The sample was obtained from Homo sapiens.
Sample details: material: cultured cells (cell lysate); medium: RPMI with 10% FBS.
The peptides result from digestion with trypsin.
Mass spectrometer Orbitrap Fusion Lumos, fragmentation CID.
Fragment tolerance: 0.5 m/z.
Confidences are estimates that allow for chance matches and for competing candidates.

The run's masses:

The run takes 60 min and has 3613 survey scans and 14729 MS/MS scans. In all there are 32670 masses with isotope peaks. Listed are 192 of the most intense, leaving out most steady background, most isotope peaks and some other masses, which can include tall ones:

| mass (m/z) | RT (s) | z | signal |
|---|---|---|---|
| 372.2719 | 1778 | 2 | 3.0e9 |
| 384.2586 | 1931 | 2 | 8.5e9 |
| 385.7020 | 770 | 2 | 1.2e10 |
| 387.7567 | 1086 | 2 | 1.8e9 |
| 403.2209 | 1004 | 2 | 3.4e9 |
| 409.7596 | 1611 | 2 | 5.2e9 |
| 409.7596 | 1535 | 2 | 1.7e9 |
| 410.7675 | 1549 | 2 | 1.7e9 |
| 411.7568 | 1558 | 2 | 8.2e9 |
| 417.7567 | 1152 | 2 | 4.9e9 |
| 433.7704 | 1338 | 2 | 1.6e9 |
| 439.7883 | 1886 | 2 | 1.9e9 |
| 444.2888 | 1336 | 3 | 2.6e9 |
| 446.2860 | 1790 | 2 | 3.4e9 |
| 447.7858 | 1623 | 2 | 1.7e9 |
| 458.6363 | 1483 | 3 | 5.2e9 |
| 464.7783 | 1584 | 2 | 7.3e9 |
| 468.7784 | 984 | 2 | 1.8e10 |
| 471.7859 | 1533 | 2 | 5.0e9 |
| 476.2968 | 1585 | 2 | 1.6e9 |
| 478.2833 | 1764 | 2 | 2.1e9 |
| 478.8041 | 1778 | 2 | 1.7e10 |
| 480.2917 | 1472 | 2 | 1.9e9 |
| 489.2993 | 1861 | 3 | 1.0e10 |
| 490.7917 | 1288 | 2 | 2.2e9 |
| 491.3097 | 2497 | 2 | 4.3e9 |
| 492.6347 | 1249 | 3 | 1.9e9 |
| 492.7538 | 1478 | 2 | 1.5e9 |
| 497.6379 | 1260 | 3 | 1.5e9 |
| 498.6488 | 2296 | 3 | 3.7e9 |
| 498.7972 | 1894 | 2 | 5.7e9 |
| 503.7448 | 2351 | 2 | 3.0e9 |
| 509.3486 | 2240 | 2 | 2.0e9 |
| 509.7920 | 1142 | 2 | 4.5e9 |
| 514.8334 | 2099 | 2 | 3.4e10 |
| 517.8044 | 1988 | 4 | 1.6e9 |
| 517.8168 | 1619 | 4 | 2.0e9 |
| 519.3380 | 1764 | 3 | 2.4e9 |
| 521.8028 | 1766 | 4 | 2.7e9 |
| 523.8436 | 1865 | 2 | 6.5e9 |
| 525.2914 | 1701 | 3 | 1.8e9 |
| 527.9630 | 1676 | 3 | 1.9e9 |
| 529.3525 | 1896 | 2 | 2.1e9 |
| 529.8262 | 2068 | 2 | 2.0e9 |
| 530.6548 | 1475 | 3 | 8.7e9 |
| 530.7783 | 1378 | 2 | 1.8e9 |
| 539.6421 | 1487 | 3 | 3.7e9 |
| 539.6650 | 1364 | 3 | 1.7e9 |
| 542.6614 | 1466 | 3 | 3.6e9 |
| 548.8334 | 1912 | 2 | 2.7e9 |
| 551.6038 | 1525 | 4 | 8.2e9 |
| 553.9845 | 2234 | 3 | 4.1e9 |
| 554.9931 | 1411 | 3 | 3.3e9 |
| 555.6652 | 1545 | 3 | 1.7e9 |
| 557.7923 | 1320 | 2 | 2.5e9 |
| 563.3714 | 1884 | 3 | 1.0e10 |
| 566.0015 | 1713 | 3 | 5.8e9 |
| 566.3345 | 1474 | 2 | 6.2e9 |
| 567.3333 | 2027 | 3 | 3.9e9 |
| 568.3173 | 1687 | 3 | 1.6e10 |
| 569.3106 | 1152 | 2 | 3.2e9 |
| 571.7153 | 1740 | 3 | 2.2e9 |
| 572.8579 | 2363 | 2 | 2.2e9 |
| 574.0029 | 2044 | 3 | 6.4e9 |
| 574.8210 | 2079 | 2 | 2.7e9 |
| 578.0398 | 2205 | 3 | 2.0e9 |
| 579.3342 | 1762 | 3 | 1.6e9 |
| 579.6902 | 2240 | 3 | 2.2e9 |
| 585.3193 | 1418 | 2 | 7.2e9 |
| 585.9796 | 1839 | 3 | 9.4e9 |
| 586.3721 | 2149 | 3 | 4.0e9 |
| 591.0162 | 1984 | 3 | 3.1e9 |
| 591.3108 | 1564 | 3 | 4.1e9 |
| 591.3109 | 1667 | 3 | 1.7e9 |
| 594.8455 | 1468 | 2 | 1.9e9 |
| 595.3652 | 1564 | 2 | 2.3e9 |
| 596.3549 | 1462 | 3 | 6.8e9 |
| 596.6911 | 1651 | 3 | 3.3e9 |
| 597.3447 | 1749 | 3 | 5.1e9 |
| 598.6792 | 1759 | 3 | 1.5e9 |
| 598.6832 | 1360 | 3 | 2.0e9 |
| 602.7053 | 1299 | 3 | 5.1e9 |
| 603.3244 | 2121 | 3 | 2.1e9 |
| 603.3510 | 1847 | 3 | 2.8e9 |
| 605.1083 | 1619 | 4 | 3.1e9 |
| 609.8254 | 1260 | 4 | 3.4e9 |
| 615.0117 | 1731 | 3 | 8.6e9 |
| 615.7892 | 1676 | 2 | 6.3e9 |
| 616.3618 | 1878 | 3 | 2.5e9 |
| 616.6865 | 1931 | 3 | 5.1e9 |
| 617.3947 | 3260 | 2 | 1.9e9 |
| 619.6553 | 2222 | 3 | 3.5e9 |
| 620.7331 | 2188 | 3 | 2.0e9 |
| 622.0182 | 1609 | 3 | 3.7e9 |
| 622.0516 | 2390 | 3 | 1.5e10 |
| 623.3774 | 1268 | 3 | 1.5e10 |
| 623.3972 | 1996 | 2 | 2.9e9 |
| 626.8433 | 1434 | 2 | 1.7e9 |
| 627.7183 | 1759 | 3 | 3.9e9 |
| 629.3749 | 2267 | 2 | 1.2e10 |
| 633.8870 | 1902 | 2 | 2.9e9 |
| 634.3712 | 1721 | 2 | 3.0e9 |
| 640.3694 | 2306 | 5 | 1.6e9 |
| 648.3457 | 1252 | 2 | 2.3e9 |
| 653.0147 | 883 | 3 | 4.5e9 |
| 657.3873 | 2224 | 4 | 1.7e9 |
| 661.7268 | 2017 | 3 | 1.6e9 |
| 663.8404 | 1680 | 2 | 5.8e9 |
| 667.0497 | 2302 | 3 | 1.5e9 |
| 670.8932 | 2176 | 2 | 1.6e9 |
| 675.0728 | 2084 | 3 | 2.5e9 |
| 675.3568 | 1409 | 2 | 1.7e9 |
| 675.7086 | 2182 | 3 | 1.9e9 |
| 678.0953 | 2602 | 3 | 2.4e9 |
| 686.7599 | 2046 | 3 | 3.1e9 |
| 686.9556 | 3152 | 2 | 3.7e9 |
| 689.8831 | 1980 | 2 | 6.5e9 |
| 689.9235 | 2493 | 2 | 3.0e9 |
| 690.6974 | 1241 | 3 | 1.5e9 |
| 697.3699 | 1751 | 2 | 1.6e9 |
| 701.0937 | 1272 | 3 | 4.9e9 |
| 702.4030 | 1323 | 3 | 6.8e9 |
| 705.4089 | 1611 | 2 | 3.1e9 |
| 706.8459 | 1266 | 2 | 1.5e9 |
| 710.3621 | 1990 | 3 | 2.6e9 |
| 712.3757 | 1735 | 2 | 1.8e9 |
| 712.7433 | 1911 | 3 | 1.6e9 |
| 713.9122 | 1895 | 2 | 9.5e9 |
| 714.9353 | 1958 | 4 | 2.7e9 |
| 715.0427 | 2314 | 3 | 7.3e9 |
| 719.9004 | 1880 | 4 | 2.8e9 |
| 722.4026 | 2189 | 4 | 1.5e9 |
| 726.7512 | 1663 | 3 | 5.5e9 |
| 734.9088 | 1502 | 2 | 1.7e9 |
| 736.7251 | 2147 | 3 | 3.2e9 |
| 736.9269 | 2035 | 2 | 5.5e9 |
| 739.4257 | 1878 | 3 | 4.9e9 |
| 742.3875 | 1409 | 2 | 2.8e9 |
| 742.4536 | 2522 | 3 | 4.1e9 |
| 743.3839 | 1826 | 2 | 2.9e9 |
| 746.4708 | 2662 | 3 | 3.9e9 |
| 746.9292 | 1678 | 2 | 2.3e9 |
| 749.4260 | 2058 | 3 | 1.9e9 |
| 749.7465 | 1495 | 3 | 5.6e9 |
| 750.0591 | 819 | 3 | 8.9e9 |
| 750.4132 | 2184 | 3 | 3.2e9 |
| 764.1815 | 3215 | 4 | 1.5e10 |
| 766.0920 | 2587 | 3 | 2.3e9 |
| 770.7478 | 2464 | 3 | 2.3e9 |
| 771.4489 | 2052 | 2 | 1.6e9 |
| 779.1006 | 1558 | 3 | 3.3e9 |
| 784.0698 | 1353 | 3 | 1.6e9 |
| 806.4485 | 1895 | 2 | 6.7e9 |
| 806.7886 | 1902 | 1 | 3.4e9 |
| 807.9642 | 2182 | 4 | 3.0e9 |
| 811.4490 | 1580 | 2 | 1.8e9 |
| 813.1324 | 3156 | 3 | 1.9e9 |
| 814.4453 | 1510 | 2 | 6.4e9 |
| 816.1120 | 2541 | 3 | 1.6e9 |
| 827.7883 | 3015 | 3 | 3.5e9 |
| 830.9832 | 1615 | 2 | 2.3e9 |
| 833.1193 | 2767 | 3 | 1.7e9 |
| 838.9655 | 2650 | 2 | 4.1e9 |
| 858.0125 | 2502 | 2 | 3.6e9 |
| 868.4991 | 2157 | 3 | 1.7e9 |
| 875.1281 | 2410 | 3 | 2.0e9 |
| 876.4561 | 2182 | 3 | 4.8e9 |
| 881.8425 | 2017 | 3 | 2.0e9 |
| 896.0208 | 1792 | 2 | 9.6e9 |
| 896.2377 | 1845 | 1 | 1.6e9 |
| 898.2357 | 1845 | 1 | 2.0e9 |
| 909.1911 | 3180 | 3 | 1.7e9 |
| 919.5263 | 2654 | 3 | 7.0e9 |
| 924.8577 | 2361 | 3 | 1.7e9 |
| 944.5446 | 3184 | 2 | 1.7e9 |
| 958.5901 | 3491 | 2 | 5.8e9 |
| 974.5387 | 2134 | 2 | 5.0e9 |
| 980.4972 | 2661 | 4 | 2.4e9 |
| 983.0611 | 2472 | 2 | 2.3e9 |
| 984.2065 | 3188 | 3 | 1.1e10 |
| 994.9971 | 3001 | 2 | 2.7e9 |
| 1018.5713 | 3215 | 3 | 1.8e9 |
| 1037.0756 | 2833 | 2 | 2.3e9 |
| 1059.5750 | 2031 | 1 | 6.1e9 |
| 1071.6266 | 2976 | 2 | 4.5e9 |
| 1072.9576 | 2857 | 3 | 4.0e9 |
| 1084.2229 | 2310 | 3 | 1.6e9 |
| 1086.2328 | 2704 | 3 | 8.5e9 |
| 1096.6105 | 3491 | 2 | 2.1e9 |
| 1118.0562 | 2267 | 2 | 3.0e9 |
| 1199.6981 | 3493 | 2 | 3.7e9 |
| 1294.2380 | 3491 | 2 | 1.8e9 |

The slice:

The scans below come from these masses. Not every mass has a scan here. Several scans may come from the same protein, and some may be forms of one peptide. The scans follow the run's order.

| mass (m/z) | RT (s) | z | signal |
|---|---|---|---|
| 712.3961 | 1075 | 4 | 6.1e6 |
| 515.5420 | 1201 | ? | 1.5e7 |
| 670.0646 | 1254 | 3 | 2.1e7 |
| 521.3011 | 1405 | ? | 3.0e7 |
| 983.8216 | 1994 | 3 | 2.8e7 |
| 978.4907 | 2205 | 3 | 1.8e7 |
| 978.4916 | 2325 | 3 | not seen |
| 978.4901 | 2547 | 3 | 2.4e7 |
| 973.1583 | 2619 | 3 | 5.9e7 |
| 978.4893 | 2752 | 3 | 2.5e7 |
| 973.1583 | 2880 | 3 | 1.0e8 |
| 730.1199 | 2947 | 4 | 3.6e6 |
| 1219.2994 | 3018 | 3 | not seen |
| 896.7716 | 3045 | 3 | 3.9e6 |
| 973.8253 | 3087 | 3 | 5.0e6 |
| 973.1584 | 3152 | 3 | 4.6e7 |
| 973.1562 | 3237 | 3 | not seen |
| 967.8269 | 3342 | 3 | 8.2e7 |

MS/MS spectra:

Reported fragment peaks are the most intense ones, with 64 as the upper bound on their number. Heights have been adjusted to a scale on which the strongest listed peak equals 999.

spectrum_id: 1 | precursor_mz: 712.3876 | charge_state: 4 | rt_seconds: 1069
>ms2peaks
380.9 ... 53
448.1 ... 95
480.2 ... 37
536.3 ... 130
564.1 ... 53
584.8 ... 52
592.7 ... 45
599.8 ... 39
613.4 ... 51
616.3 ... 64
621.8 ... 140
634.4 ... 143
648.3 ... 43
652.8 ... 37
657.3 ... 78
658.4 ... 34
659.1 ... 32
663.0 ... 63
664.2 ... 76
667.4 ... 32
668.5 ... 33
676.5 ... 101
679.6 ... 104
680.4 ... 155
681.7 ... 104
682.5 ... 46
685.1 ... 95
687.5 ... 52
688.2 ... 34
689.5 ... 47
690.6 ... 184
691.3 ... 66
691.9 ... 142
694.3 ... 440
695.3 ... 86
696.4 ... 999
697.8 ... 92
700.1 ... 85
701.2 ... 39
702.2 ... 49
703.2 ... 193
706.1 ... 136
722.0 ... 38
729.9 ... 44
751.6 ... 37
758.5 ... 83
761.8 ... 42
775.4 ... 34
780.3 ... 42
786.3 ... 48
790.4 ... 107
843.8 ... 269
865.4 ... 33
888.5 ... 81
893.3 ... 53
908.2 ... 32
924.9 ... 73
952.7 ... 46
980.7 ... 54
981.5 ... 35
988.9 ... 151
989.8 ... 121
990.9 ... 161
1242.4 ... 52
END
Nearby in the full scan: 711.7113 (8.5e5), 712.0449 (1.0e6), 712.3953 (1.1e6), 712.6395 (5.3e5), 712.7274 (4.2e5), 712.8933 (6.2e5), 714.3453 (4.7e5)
Explained peaks: 790.4 = y(13)²⁺, 888.5 = y(15)²⁺, 536.3 = b(6)²⁺, 634.4 = b(8)²⁺
Putative peptide: (+229.16)-K(+229.16)TTPANPVGPSGGM(+15.99)SDDDK(+229.16)IR (strong, 90%)
From: Conserved oligomeric Golgi complex subunit 2 (COG2, Q14746)

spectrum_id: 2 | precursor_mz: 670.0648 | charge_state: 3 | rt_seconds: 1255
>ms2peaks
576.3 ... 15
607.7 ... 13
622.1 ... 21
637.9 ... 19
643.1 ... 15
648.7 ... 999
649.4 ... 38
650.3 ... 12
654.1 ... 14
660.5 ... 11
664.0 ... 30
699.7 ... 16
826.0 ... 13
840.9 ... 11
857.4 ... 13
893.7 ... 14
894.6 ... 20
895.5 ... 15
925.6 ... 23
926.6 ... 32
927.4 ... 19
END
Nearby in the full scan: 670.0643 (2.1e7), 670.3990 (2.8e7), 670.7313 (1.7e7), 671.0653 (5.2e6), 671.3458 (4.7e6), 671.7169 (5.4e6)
Explained peaks: nothing assigned
Putative peptide: (+229.16)-QIEQEK(+229.16)LASM(+15.99)K(+229.16) (strong, 90%)
From: Serine/arginine repetitive matrix protein 1 (SRRM1, Q8IYB3)

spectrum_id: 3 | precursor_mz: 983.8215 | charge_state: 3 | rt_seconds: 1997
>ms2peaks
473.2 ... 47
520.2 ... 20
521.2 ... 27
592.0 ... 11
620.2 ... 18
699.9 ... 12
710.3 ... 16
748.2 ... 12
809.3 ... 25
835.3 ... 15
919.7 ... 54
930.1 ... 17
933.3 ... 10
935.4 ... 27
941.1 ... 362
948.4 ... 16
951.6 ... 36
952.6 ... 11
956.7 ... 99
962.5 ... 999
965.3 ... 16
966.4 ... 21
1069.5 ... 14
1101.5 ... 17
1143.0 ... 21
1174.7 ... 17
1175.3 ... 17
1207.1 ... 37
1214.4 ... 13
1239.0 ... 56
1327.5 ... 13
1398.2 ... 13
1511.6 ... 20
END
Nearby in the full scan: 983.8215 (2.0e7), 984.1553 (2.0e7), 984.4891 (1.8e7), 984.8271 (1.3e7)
Explained peaks: 473.2 = y(2), 951.6 = b(14)²⁺, 1239.0 = b(18)²⁺
Putative peptide: (+229.16)-NYISQYSEIAIQMMM(+31.99)HM(+15.99)QPK(+229.16) (very weak, 15%); else (+229.16)-NYISQYSEIAIQMM(+31.99)MHM(+15.99)QPK(+229.16) (very weak, 10%); else (+229.16)-NYISQYSEIAIQM(+31.99)MMHM(+15.99)QPK(+229.16) (very weak, 10%)
These differ only in where the modification sits.
From: Prosaposin (PSAP, P07602), if the peptide is right

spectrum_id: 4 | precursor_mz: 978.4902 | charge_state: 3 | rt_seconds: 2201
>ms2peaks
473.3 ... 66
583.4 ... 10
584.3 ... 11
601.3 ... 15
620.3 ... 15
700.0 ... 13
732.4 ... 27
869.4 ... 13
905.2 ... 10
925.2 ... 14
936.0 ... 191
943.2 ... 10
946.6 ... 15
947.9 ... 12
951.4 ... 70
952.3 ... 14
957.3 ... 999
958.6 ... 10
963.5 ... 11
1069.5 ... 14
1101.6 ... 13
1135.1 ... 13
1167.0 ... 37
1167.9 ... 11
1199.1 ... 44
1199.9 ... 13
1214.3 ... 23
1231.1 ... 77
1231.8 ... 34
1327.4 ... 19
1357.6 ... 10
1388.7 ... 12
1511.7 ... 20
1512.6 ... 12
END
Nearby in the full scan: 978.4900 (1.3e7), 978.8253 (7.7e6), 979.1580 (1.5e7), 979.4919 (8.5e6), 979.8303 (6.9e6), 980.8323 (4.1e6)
Explained peaks: 473.3 = y(2), 732.4 = y(4), 1214.3 = y(18)²⁺, 620.3 = b(3), 1511.7 = b(11), 1167.0 = b(17)²⁺, 1231.1 = b(18)²⁺, 1512.6 = b(11) isotope
Putative peptide: (+229.16)-NYISQYSEIAIQM(+15.99)M(+15.99)MHMQPK(+229.16) (very weak, 30%); else (+229.16)-NYISQYSEIAIQM(+15.99)MM(+15.99)HMQPK(+229.16) (very weak, 30%); else (+229.16)-NYISQYSEIAIQMM(+15.99)M(+15.99)HMQPK(+229.16) (very weak, 30%)
These differ only in where the modification sits.
From: Prosaposin (PSAP, P07602)

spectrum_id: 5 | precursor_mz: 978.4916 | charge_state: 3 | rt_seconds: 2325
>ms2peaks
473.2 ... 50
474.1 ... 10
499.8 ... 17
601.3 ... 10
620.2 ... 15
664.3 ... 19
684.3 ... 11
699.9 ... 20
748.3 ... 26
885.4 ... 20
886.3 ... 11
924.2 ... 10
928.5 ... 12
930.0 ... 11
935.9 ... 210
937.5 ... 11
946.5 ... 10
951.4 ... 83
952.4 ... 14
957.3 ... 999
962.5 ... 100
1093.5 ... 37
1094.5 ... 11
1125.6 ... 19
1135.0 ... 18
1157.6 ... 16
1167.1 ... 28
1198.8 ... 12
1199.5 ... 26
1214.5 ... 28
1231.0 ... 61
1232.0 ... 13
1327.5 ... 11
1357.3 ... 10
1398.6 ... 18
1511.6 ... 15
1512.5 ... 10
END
Explained peaks: 473.2 = y(2), 748.3 = y(4), 885.4 = y(5), 1214.5 = b(8), 1398.6 = b(10), 699.9 = b(10)²⁺, 951.4 = b(14)²⁺, 1093.5 = b(16)²⁺, 1167.1 = b(17)²⁺, 1231.0 = b(18)²⁺, 474.1 = y(2) isotope, 886.3 = y(5) isotope
Putative peptide: (+229.16)-NYISQYSEIAIQMMM(+15.99)HM(+15.99)QPK(+229.16) (weak, 50%); else (+229.16)-NYISQYSEIAIQMM(+15.99)MHM(+15.99)QPK(+229.16) (very weak, 20%); else (+229.16)-NYISQYSEIAIQM(+15.99)MMHM(+15.99)QPK(+229.16) (very weak, 15%)
These differ only in where the modification sits.
From: Prosaposin (PSAP, P07602)

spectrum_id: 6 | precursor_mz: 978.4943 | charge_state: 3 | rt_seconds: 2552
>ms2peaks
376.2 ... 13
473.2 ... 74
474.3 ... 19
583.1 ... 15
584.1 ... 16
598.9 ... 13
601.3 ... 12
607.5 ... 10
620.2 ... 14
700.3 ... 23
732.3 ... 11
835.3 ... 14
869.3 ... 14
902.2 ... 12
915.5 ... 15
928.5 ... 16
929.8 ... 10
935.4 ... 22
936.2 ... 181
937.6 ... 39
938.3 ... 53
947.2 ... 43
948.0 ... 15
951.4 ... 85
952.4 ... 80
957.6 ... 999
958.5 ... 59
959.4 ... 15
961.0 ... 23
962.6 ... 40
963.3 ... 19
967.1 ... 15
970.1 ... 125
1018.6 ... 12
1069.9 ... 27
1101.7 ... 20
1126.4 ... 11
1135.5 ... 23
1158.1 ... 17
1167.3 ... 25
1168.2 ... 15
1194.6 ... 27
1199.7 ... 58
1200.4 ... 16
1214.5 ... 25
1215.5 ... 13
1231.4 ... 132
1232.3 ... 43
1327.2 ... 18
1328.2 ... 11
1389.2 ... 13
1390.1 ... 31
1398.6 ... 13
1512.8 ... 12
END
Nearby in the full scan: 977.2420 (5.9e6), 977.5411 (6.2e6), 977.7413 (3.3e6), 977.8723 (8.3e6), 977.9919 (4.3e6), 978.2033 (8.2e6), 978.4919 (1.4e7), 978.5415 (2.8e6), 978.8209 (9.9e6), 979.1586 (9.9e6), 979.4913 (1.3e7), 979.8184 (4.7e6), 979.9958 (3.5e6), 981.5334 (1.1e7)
Explained peaks: 473.2 = y(2), 1214.5 = b(8), 1167.3 = b(17)²⁺, 1231.4 = b(18)²⁺, 951.4 = b(14)-NH3²⁺, 474.3 = y(2) isotope, 1215.5 = b(8) isotope
Putative peptide: (+229.16)-NYISQYSEIAIQMM(+15.99)M(+15.99)HMQPK(+229.16) (very weak, 35%); else (+229.16)-NYISQYSEIAIQM(+15.99)MM(+15.99)HMQPK(+229.16) (very weak, 35%); else (+229.16)-NYISQYSEIAIQM(+15.99)M(+15.99)MHMQPK(+229.16) (very weak, 15%)
These differ only in where the modification sits.
From: Prosaposin (PSAP, P07602)

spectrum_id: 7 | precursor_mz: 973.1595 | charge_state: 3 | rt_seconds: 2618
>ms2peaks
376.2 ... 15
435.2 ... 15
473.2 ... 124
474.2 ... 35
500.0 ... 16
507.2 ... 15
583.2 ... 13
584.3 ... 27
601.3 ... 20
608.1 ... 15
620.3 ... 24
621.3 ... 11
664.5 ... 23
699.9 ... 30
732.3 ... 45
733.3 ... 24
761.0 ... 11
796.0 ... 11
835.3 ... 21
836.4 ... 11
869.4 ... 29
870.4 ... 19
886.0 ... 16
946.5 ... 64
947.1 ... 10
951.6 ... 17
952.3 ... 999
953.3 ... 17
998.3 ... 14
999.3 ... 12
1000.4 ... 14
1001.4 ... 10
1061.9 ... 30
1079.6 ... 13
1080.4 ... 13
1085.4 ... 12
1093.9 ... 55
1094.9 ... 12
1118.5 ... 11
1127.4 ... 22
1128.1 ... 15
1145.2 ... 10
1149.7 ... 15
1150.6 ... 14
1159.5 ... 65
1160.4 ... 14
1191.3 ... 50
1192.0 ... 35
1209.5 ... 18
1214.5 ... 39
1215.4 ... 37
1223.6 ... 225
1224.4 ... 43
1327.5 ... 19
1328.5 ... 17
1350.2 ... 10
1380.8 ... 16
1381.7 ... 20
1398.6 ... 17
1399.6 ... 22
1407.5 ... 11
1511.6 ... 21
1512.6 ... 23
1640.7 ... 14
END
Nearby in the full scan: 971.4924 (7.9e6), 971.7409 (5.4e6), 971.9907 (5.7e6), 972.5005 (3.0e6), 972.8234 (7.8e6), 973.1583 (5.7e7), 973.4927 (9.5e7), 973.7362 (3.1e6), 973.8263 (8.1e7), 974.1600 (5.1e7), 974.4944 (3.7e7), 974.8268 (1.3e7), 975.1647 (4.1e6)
Explained peaks: 473.2 = y(2), 601.3 = y(3), 732.3 = y(4), 869.4 = y(5), 620.3 = b(3), 835.3 = b(5), 1214.5 = b(8), 699.9 = b(10)²⁺, 1511.6 = b(11), 1093.9 = b(16)²⁺, 1159.5 = b(17)²⁺, 1223.6 = b(18)²⁺, 584.3 = y(3)-NH3, 952.3 = y(14)-NH3²⁺, 474.2 = y(2) isotope, 621.3 = b(3) isotope, 733.3 = y(4) isotope, 836.4 = b(5) isotope, 870.4 = y(5) isotope, 1215.4 = b(8) isotope, 1512.6 = b(11) isotope
Putative peptide: (+229.16)-NYISQYSEIAIQMM(+15.99)MHMQPK(+229.16) (weak, 60%); else (+229.16)-NYISQYSEIAIQM(+15.99)MMHMQPK(+229.16) (very weak, 25%); else (+229.16)-NYISQYSEIAIQMMM(+15.99)HMQPK(+229.16) (very weak, 15%)
These differ only in where the modification sits.
From: Prosaposin (PSAP, P07602)

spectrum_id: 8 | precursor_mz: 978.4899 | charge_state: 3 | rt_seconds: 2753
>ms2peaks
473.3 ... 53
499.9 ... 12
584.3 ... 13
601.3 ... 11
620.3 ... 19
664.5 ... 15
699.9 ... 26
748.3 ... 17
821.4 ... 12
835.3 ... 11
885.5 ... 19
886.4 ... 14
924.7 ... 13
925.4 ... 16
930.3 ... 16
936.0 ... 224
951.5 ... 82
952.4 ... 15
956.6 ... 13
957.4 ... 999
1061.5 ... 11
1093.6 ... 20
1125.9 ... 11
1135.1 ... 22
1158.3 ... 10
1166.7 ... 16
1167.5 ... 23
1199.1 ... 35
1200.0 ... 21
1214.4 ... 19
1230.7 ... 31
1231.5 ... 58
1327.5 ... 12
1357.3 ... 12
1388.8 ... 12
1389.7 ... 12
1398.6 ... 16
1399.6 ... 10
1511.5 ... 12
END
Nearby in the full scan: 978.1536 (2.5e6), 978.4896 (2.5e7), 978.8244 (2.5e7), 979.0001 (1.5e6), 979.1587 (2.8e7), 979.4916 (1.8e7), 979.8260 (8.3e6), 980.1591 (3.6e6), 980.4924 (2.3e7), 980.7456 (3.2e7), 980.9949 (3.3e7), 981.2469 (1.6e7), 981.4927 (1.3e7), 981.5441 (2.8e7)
Explained peaks: 473.3 = y(2), 699.9 = b(10)²⁺, 951.5 = b(14)²⁺, 1167.5 = b(17)²⁺, 1231.5 = b(18)²⁺
Putative peptide: (+229.16)-NYISQYSEIAIQMMM(+15.99)HM(+15.99)QPK(+229.16) (weak, 50%); else (+229.16)-NYISQYSEIAIQM(+15.99)MMHM(+15.99)QPK(+229.16) (very weak, 20%); else (+229.16)-NYISQYSEIAIQMM(+15.99)MHM(+15.99)QPK(+229.16) (very weak, 20%)
These differ only in where the modification sits.
From: Prosaposin (PSAP, P07602)

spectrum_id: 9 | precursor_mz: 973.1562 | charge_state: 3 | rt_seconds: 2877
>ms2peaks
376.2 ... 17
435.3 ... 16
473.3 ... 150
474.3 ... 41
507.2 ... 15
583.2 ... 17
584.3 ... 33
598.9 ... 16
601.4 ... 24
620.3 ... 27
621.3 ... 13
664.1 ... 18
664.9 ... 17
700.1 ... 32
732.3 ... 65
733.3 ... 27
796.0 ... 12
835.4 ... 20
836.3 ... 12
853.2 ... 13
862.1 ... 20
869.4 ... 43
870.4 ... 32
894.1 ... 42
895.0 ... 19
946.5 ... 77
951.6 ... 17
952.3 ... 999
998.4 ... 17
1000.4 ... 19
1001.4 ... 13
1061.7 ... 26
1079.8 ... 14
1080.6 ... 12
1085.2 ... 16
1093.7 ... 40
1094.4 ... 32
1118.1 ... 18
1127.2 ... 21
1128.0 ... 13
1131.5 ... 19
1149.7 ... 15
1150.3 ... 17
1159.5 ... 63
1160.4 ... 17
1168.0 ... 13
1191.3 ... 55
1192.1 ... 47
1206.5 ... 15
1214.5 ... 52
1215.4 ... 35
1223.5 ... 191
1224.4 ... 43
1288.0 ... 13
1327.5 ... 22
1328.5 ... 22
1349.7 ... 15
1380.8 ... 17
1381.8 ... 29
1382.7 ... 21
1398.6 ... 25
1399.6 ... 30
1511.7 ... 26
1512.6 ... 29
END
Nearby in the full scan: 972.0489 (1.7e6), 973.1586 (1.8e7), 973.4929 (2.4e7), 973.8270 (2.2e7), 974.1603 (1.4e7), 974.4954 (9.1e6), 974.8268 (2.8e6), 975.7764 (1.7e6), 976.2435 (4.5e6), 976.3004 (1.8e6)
Explained peaks: 473.3 = y(2), 601.4 = y(3), 732.3 = y(4), 869.4 = y(5), 620.3 = b(3), 1214.5 = b(8), 1327.5 = b(9), 1398.6 = b(10), 1511.7 = b(11), 894.1 = b(13)²⁺, 1093.7 = b(16)²⁺, 1159.5 = b(17)²⁺, 1223.5 = b(18)²⁺, 584.3 = y(3)-NH3, 952.3 = y(14)-NH3²⁺, 474.3 = y(2) isotope, 621.3 = b(3) isotope, 733.3 = y(4) isotope, 1215.4 = b(8) isotope, 1328.5 = b(9) isotope, 1512.6 = b(11) isotope
Putative peptide: (+229.16)-NYISQYSEIAIQM(+15.99)MMHMQPK(+229.16) (strong, 90%); else (+229.16)-NYISQYSEIAIQMM(+15.99)MHMQPK(+229.16) (very weak, 5%)
These differ only in where the modification sits.
From: Prosaposin (PSAP, P07602)

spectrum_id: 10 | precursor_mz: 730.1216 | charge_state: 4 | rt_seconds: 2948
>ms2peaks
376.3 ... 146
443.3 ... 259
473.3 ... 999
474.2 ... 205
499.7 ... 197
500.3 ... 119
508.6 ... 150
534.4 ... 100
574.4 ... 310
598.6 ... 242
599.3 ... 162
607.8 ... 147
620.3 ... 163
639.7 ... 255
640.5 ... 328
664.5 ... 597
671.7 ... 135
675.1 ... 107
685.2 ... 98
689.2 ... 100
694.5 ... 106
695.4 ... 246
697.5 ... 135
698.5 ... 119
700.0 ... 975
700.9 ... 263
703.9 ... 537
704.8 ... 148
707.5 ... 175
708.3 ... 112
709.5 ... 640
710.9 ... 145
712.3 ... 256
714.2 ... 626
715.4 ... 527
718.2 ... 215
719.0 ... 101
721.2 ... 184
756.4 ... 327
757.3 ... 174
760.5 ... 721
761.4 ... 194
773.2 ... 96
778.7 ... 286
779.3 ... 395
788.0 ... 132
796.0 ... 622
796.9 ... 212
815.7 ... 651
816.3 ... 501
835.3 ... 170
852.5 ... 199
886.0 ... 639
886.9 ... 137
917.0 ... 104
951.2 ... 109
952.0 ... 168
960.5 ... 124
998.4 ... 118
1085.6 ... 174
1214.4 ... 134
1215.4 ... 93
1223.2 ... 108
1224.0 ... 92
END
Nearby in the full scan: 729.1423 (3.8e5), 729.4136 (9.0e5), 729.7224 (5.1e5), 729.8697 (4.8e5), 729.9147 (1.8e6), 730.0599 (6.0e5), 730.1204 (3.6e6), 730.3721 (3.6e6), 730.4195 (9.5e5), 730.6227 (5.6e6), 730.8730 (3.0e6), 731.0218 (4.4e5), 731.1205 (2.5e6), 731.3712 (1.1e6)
The same neutral mass as scan 9, in a different charge state. A modification may sit on another residue here, which would move the fragments between the two sites. Recurring here: that scan's b(3), b(18)²⁺ and y(2).
Explained peaks: 376.3 = y(1), 473.3 = y(2), 443.3 = y(5)²⁺, 574.4 = y(7)²⁺, 703.9 = y(9)²⁺, 760.5 = y(10)²⁺, 796.0 = y(11)²⁺, 852.5 = y(12)²⁺, 917.0 = y(13)²⁺, 960.5 = y(14)²⁺, 620.3 = b(3), 707.5 = b(4), 835.3 = b(5), 700.0 = b(10)²⁺, 756.4 = b(11)²⁺, 886.0 = b(13)²⁺, 1223.2 = b(18)²⁺, 998.4 = b(6) or y(6)-H2O, 1085.6 = b(7) or b(16)²⁺, 474.2 = y(2) isotope
Putative peptide: (+229.16)-NYISQYSEIAIQMMMHM(+15.99)QPK(+229.16) (moderate, 65%); else (+229.16)-NYISQYSEIAIQMMM(+15.99)HMQPK(+229.16) (very weak, 25%); else (+229.16)-NYISQYSEIAIQMM(+15.99)MHMQPK(+229.16) (very weak, 10%)
These differ only in where the modification sits.
From: Prosaposin (PSAP, P07602)

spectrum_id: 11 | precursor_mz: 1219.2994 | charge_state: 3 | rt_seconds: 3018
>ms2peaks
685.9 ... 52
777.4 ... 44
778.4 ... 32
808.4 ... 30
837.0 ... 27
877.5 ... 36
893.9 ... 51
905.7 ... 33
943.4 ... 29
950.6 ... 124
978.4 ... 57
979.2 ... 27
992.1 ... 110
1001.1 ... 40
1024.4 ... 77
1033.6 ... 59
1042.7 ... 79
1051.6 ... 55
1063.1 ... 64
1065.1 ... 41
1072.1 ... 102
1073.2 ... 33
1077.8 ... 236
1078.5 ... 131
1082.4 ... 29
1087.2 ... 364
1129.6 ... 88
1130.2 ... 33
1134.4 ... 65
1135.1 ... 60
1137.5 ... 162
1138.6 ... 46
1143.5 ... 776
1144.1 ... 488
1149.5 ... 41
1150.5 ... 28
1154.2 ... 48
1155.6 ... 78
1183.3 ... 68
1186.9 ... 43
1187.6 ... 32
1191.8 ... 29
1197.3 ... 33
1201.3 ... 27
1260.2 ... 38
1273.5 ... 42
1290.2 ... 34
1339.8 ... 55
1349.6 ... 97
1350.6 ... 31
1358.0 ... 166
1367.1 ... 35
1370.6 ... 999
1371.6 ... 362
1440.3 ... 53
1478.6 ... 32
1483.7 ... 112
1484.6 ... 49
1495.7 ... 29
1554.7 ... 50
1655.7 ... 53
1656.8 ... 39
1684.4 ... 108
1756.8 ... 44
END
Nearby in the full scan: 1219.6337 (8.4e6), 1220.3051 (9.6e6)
Explained peaks: 777.4 = y(6), 978.4 = y(8), 1370.6 = y(12), 1483.7 = y(13), 1554.7 = y(14), 1756.8 = y(16), 1154.2 = y(21)²⁺, 1260.2 = y(23)²⁺, 877.5 = b(5), 1024.4 = b(6), 1137.5 = b(7), 1349.6 = b(9), 1478.6 = b(10), 837.0 = b(12)²⁺, 893.9 = b(13)²⁺, 950.6 = b(14)²⁺, 1001.1 = b(15)²⁺, 1051.6 = b(16)²⁺, 1087.2 = b(17)²⁺, 1143.5 = b(18)²⁺, 1290.2 = b(21)²⁺, 1339.8 = b(22)²⁺, 1684.4 = b(28)²⁺, 992.1 = b(15)-H2O²⁺, 1077.8 = b(17)-H2O²⁺, 979.2 = y(8) isotope, 1138.6 = b(7) isotope, 1350.6 = b(9) isotope, 1371.6 = y(12) isotope, 1484.6 = y(13) isotope
Putative peptide: (+229.16)-LC(+57.02)FQVFLPDEHGNLTTALPPVVSNPIYDNR (very strong, 99%)
From: Proto-oncogene c-Rel (REL, Q04864)

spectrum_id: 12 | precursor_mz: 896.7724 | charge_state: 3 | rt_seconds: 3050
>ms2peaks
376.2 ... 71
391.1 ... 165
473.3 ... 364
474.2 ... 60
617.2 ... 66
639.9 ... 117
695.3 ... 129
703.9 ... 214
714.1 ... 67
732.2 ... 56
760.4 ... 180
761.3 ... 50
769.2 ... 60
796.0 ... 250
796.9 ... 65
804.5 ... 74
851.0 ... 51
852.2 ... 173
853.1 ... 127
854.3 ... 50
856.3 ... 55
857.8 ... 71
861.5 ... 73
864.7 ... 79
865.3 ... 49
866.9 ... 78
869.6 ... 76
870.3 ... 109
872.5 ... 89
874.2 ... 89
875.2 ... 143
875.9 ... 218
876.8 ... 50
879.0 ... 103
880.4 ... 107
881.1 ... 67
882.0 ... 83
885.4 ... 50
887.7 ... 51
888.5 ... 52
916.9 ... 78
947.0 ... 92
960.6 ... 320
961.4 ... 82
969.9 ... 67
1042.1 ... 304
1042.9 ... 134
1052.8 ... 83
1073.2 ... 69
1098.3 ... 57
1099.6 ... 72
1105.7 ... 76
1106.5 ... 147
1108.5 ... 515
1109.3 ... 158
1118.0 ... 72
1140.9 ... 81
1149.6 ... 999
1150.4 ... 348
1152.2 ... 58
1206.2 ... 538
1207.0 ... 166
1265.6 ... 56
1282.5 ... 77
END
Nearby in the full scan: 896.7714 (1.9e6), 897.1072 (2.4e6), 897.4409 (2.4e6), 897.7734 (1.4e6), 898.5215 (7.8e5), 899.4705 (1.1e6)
Explained peaks: 376.2 = y(1), 473.3 = y(2), 869.6 = y(5), 639.9 = y(8)²⁺, 703.9 = y(9)²⁺, 760.4 = y(10)²⁺, 796.0 = y(11)²⁺, 916.9 = y(13)²⁺, 960.6 = y(14)²⁺, 1042.1 = y(15)²⁺, 695.3 = y(15)³⁺, 1106.5 = y(16)²⁺, 1149.6 = y(17)²⁺, 1206.2 = y(18)²⁺, 391.1 = b(3), 769.2 = b(6), 856.3 = b(7), 1098.3 = b(9), 1282.5 = b(11), 1108.5 = b(18)²⁺, 1265.6 = b(11)-NH3, 474.2 = y(2) isotope
Putative peptide: NYISQYSEIAIQM(+15.99)MMHMQPK(+229.16) (very weak, 35%); else NYISQYSEIAIQMM(+15.99)MHMQPK(+229.16) (very weak, 30%); else NYISQYSEIAIQMMM(+15.99)HMQPK(+229.16) (very weak, 25%); else NYISQYSEIAIQMMMHM(+15.99)QPK(+229.16) (very weak, 5%)
These differ only in where the modification sits.
From: Prosaposin (PSAP, P07602)

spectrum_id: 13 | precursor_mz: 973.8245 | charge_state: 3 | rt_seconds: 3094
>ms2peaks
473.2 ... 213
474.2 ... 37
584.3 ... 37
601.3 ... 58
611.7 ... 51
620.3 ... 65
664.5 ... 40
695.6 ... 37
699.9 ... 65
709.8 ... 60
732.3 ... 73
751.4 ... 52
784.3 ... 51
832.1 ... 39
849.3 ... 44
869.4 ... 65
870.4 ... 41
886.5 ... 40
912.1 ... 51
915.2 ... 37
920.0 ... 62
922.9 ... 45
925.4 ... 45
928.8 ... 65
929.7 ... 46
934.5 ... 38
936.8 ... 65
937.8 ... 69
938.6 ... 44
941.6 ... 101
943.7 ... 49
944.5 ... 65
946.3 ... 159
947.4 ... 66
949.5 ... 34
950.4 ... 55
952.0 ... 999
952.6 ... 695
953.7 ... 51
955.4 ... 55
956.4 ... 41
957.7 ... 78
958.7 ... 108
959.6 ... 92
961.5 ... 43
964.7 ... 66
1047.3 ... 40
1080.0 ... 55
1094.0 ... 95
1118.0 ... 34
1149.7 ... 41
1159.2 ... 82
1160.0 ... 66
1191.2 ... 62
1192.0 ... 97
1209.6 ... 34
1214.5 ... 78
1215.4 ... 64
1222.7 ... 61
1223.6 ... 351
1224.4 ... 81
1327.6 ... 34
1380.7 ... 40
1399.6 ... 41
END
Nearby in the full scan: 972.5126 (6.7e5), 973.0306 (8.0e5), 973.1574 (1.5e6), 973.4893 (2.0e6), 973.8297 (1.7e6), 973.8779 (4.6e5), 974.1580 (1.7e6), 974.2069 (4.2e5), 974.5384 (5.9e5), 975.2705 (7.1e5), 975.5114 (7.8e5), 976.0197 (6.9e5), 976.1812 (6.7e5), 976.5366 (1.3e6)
Explained peaks: 473.2 = y(2), 601.3 = y(3), 732.3 = y(4), 869.4 = y(5), 620.3 = b(3), 1214.5 = b(8), 1327.6 = b(9), 699.9 = b(10)²⁺, 1094.0 = b(16)²⁺, 1223.6 = b(18)²⁺, 584.3 = y(3)-NH3, 952.0 = y(14)-H2O²⁺, 474.2 = y(2) isotope, 870.4 = y(5) isotope, 1215.4 = b(8) isotope
Putative peptide: (+229.16)-NYISQYSEIAIQ(+0.98)M(+15.99)MMHMQPK(+229.16) via the M+1 peak (very weak, 20%); else (+229.16)-NYISQYSEIAIQMM(+15.99)MHMQPK(+229.16) via the M+2 peak (very weak, 20%); else (+229.16)-NYISQYSEIAIQM(+15.99)MMHMQPK(+229.16) via the M+2 peak (very weak, 15%); else (+229.16)-NYISQYSEIAIQMMM(+15.99)HMQPK(+229.16) via the M+2 peak (very weak, 5%)
From: Prosaposin (PSAP, P07602), if the peptide is right

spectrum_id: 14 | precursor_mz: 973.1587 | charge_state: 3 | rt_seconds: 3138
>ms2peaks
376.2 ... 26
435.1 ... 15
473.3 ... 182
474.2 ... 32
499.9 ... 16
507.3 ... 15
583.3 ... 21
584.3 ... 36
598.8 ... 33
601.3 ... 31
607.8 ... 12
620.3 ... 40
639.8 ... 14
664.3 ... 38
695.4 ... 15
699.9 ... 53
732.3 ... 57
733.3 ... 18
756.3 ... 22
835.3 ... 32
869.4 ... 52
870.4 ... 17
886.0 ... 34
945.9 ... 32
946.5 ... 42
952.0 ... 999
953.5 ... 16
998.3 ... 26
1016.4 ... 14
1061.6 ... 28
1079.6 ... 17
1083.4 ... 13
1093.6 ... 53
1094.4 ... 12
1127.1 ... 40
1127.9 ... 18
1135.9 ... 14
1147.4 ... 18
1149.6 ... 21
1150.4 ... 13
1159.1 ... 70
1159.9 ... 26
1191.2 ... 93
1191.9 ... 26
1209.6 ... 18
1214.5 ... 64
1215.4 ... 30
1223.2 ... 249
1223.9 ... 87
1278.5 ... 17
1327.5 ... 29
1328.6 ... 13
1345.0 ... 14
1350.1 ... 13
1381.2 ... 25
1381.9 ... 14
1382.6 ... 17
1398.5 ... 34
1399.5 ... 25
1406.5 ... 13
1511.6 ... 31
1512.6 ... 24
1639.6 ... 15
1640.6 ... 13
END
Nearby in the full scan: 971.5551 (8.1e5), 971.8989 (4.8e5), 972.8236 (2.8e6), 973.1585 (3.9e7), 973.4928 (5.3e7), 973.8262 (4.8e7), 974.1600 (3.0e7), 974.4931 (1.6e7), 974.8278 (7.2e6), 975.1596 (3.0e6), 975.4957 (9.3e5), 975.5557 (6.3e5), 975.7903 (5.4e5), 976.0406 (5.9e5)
Same precursor as scan 9, but 4 min later. A modification may sit on another residue here, which would move the fragments between the two sites. Shared peaks include that scan's b(11), b(16)²⁺, b(17)²⁺, b(18)²⁺, y(2), y(3), y(4) and y(5).
Explained peaks: 376.2 = y(1), 473.3 = y(2), 601.3 = y(3), 732.3 = y(4), 869.4 = y(5), 1149.6 = y(17)²⁺, 620.3 = b(3), 835.3 = b(5), 1214.5 = b(8), 1327.5 = b(9), 1398.5 = b(10), 699.9 = b(10)²⁺, 1511.6 = b(11), 756.3 = b(11)²⁺, 886.0 = b(13)²⁺, 1093.6 = b(16)²⁺, 1159.1 = b(17)²⁺, 1223.2 = b(18)²⁺, 583.3 = y(3)-H2O, 584.3 = y(3)-NH3, 474.2 = y(2) isotope, 733.3 = y(4) isotope, 870.4 = y(5) isotope, 1215.4 = b(8) isotope, 1328.6 = b(9) isotope, 1399.5 = b(10) isotope, 1512.6 = b(11) isotope
Putative peptide: (+229.16)-NYISQYSEIAIQMMM(+15.99)HMQPK(+229.16) (moderate, 75%); else (+229.16)-NYISQYSEIAIQMM(+15.99)MHMQPK(+229.16) (very weak, 20%)
These differ only in where the modification sits.
From: Prosaposin (PSAP, P07602)

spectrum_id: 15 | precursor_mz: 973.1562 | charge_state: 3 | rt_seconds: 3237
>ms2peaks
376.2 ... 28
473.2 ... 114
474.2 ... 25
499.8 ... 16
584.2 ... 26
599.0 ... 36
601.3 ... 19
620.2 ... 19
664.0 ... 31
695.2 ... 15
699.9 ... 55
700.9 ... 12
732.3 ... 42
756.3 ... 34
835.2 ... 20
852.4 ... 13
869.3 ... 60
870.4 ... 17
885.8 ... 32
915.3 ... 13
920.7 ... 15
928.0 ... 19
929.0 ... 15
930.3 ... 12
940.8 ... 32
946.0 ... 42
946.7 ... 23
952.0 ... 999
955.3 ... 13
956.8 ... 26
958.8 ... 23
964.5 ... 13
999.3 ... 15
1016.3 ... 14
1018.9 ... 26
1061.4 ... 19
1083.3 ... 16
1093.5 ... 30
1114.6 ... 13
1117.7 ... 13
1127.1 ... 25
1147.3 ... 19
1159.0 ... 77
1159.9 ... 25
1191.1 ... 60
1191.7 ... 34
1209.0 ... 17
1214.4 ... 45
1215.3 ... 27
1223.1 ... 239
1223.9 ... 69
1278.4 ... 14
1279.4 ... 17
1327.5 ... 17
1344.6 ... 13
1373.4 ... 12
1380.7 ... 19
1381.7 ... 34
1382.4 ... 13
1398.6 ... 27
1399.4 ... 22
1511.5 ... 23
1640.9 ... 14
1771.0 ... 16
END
The same precursor as scan 9, but 6 min later. A modification may sit on another residue here, which would move the fragments between the two sites. Shared peaks include scan 9's b(10), b(16)²⁺, b(17)²⁺, b(18)²⁺, y(2), y(4) and y(5).
Explained peaks: 376.2 = y(1), 473.2 = y(2), 732.3 = y(4), 869.3 = y(5), 1398.6 = b(10), 699.9 = b(10)²⁺, 756.3 = b(11)²⁺, 885.8 = b(13)²⁺, 1093.5 = b(16)²⁺, 1159.0 = b(17)²⁺, 1223.1 = b(18)²⁺, 584.2 = y(3)-NH3, 474.2 = y(2) isotope, 870.4 = y(5) isotope
Putative peptide: (+229.16)-NYISQYSEIAIQMMM(+15.99)HMQPK(+229.16) (moderate, 75%); else (+229.16)-NYISQYSEIAIQMM(+15.99)MHMQPK(+229.16) (very weak, 20%)
These differ only in where the modification sits.
From: Prosaposin (PSAP, P07602)

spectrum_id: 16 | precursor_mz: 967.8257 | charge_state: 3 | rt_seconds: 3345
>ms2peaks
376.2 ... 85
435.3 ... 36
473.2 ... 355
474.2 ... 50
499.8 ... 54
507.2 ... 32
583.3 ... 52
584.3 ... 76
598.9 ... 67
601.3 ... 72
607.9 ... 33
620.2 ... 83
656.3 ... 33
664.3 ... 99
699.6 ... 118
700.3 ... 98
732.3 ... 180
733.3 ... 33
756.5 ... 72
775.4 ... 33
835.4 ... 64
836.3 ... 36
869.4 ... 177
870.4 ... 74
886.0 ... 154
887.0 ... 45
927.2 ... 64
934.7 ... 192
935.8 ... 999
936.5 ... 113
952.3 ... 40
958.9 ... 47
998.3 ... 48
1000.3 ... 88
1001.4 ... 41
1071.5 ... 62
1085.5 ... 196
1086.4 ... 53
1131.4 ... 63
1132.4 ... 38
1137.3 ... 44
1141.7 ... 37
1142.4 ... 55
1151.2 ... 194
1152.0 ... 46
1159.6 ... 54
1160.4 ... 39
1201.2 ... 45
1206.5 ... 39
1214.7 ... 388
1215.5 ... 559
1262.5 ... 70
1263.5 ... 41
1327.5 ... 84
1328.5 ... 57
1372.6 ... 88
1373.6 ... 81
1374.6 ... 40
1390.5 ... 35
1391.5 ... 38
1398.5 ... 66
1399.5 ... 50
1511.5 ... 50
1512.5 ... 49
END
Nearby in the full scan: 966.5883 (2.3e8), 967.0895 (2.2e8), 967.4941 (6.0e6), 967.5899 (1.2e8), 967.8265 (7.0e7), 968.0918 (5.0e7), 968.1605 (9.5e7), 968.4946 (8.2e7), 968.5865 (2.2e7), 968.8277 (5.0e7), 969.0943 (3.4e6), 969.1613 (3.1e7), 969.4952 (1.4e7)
Relative to scan 9, this peptide measures about 15.99 Da lighter. Recurring here: scan 9's b(3), b(9), b(10), y(2), y(3), y(4) and y(5). Shifted by that mass, divided by the ion's charge: that scan's b(13)²⁺ to 886.0, b(17)²⁺ to 1151.2, b(18)²⁺ to 1215.5.
Explained peaks: 376.2 = y(1), 473.2 = y(2), 601.3 = y(3), 732.3 = y(4), 869.4 = y(5), 435.3 = y(5)²⁺, 1000.3 = y(6), 1131.4 = y(7), 1262.5 = y(8), 1390.5 = y(9), 952.3 = y(14)²⁺, 507.2 = b(2), 620.2 = b(3), 835.4 = b(5), 998.3 = b(6), 1327.5 = b(9), 664.3 = b(9)²⁺, 1398.5 = b(10), 699.6 = b(10)²⁺, 756.5 = b(11)²⁺, 886.0 = b(13)²⁺, 1151.2 = b(17)²⁺, 1215.5 = b(18)²⁺, 583.3 = y(3)-H2O, 584.3 = y(3)-NH3, 1372.6 = y(9)-H2O, 1085.5 = b(7) or b(16)²⁺, 474.2 = y(2) isotope, 733.3 = y(4) isotope, 836.3 = b(5) isotope, 870.4 = y(5) isotope, 1001.4 = y(6) isotope, 1132.4 = y(7) isotope, 1328.5 = b(9) isotope, 1373.6 = y(9)-H2O isotope, 1399.5 = b(10) isotope
Putative peptide: (+229.16)-NYISQYSEIAIQMMMHMQPK(+229.16) (very strong, 99%)
From: Prosaposin (PSAP, P07602)

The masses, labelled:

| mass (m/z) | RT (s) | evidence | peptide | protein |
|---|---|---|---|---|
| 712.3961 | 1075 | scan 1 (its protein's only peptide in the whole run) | (+229.16)-K(+229.16)TTPANPVGPSGGM(+15.99)SDDDK(+229.16)IR | COG2 (rests on one peptide) |
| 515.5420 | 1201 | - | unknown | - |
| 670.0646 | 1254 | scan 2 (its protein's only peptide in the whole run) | (+229.16)-QIEQEK(+229.16)LASM(+15.99)K(+229.16) | SRRM1 (rests on one peptide) |
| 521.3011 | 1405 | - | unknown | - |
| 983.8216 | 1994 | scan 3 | (+229.16)-NYISQYSEIAIQMMM(+31.99)HM(+15.99)QPK(+229.16) (only a guess) | PSAP, if the peptide is right |
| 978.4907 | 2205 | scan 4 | (+229.16)-NYISQYSEIAIQM(+15.99)M(+15.99)MHMQPK(+229.16) (site uncertain) | PSAP |
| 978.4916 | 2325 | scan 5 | (+229.16)-NYISQYSEIAIQMMM(+15.99)HM(+15.99)QPK(+229.16) (site uncertain) | PSAP |
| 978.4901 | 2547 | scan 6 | (+229.16)-NYISQYSEIAIQMM(+15.99)M(+15.99)HMQPK(+229.16) (site uncertain) | PSAP |
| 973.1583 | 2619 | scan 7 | (+229.16)-NYISQYSEIAIQMM(+15.99)MHMQPK(+229.16) (site uncertain) | PSAP |
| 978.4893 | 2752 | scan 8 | (+229.16)-NYISQYSEIAIQMMM(+15.99)HM(+15.99)QPK(+229.16) (site uncertain) | PSAP |
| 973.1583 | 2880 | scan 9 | (+229.16)-NYISQYSEIAIQM(+15.99)MMHMQPK(+229.16) (site uncertain) | PSAP |
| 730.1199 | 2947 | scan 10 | (+229.16)-NYISQYSEIAIQMMMHM(+15.99)QPK(+229.16) (site uncertain) | PSAP |
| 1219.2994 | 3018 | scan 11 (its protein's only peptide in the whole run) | (+229.16)-LC(+57.02)FQVFLPDEHGNLTTALPPVVSNPIYDNR | REL (rests on one peptide) |
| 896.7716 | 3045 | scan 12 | NYISQYSEIAIQM(+15.99)MMHMQPK(+229.16) (site uncertain) | PSAP |
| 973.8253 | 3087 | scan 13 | (+229.16)-NYISQYSEIAIQ(+0.98)M(+15.99)MMHMQPK(+229.16) via the M+1 peak (only a guess) | PSAP, if the peptide is right |
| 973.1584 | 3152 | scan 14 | (+229.16)-NYISQYSEIAIQMMM(+15.99)HMQPK(+229.16) (site uncertain) | PSAP |
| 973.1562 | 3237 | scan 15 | (+229.16)-NYISQYSEIAIQMMM(+15.99)HMQPK(+229.16) (site uncertain) | PSAP |
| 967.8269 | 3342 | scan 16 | (+229.16)-NYISQYSEIAIQMMMHMQPK(+229.16) | PSAP |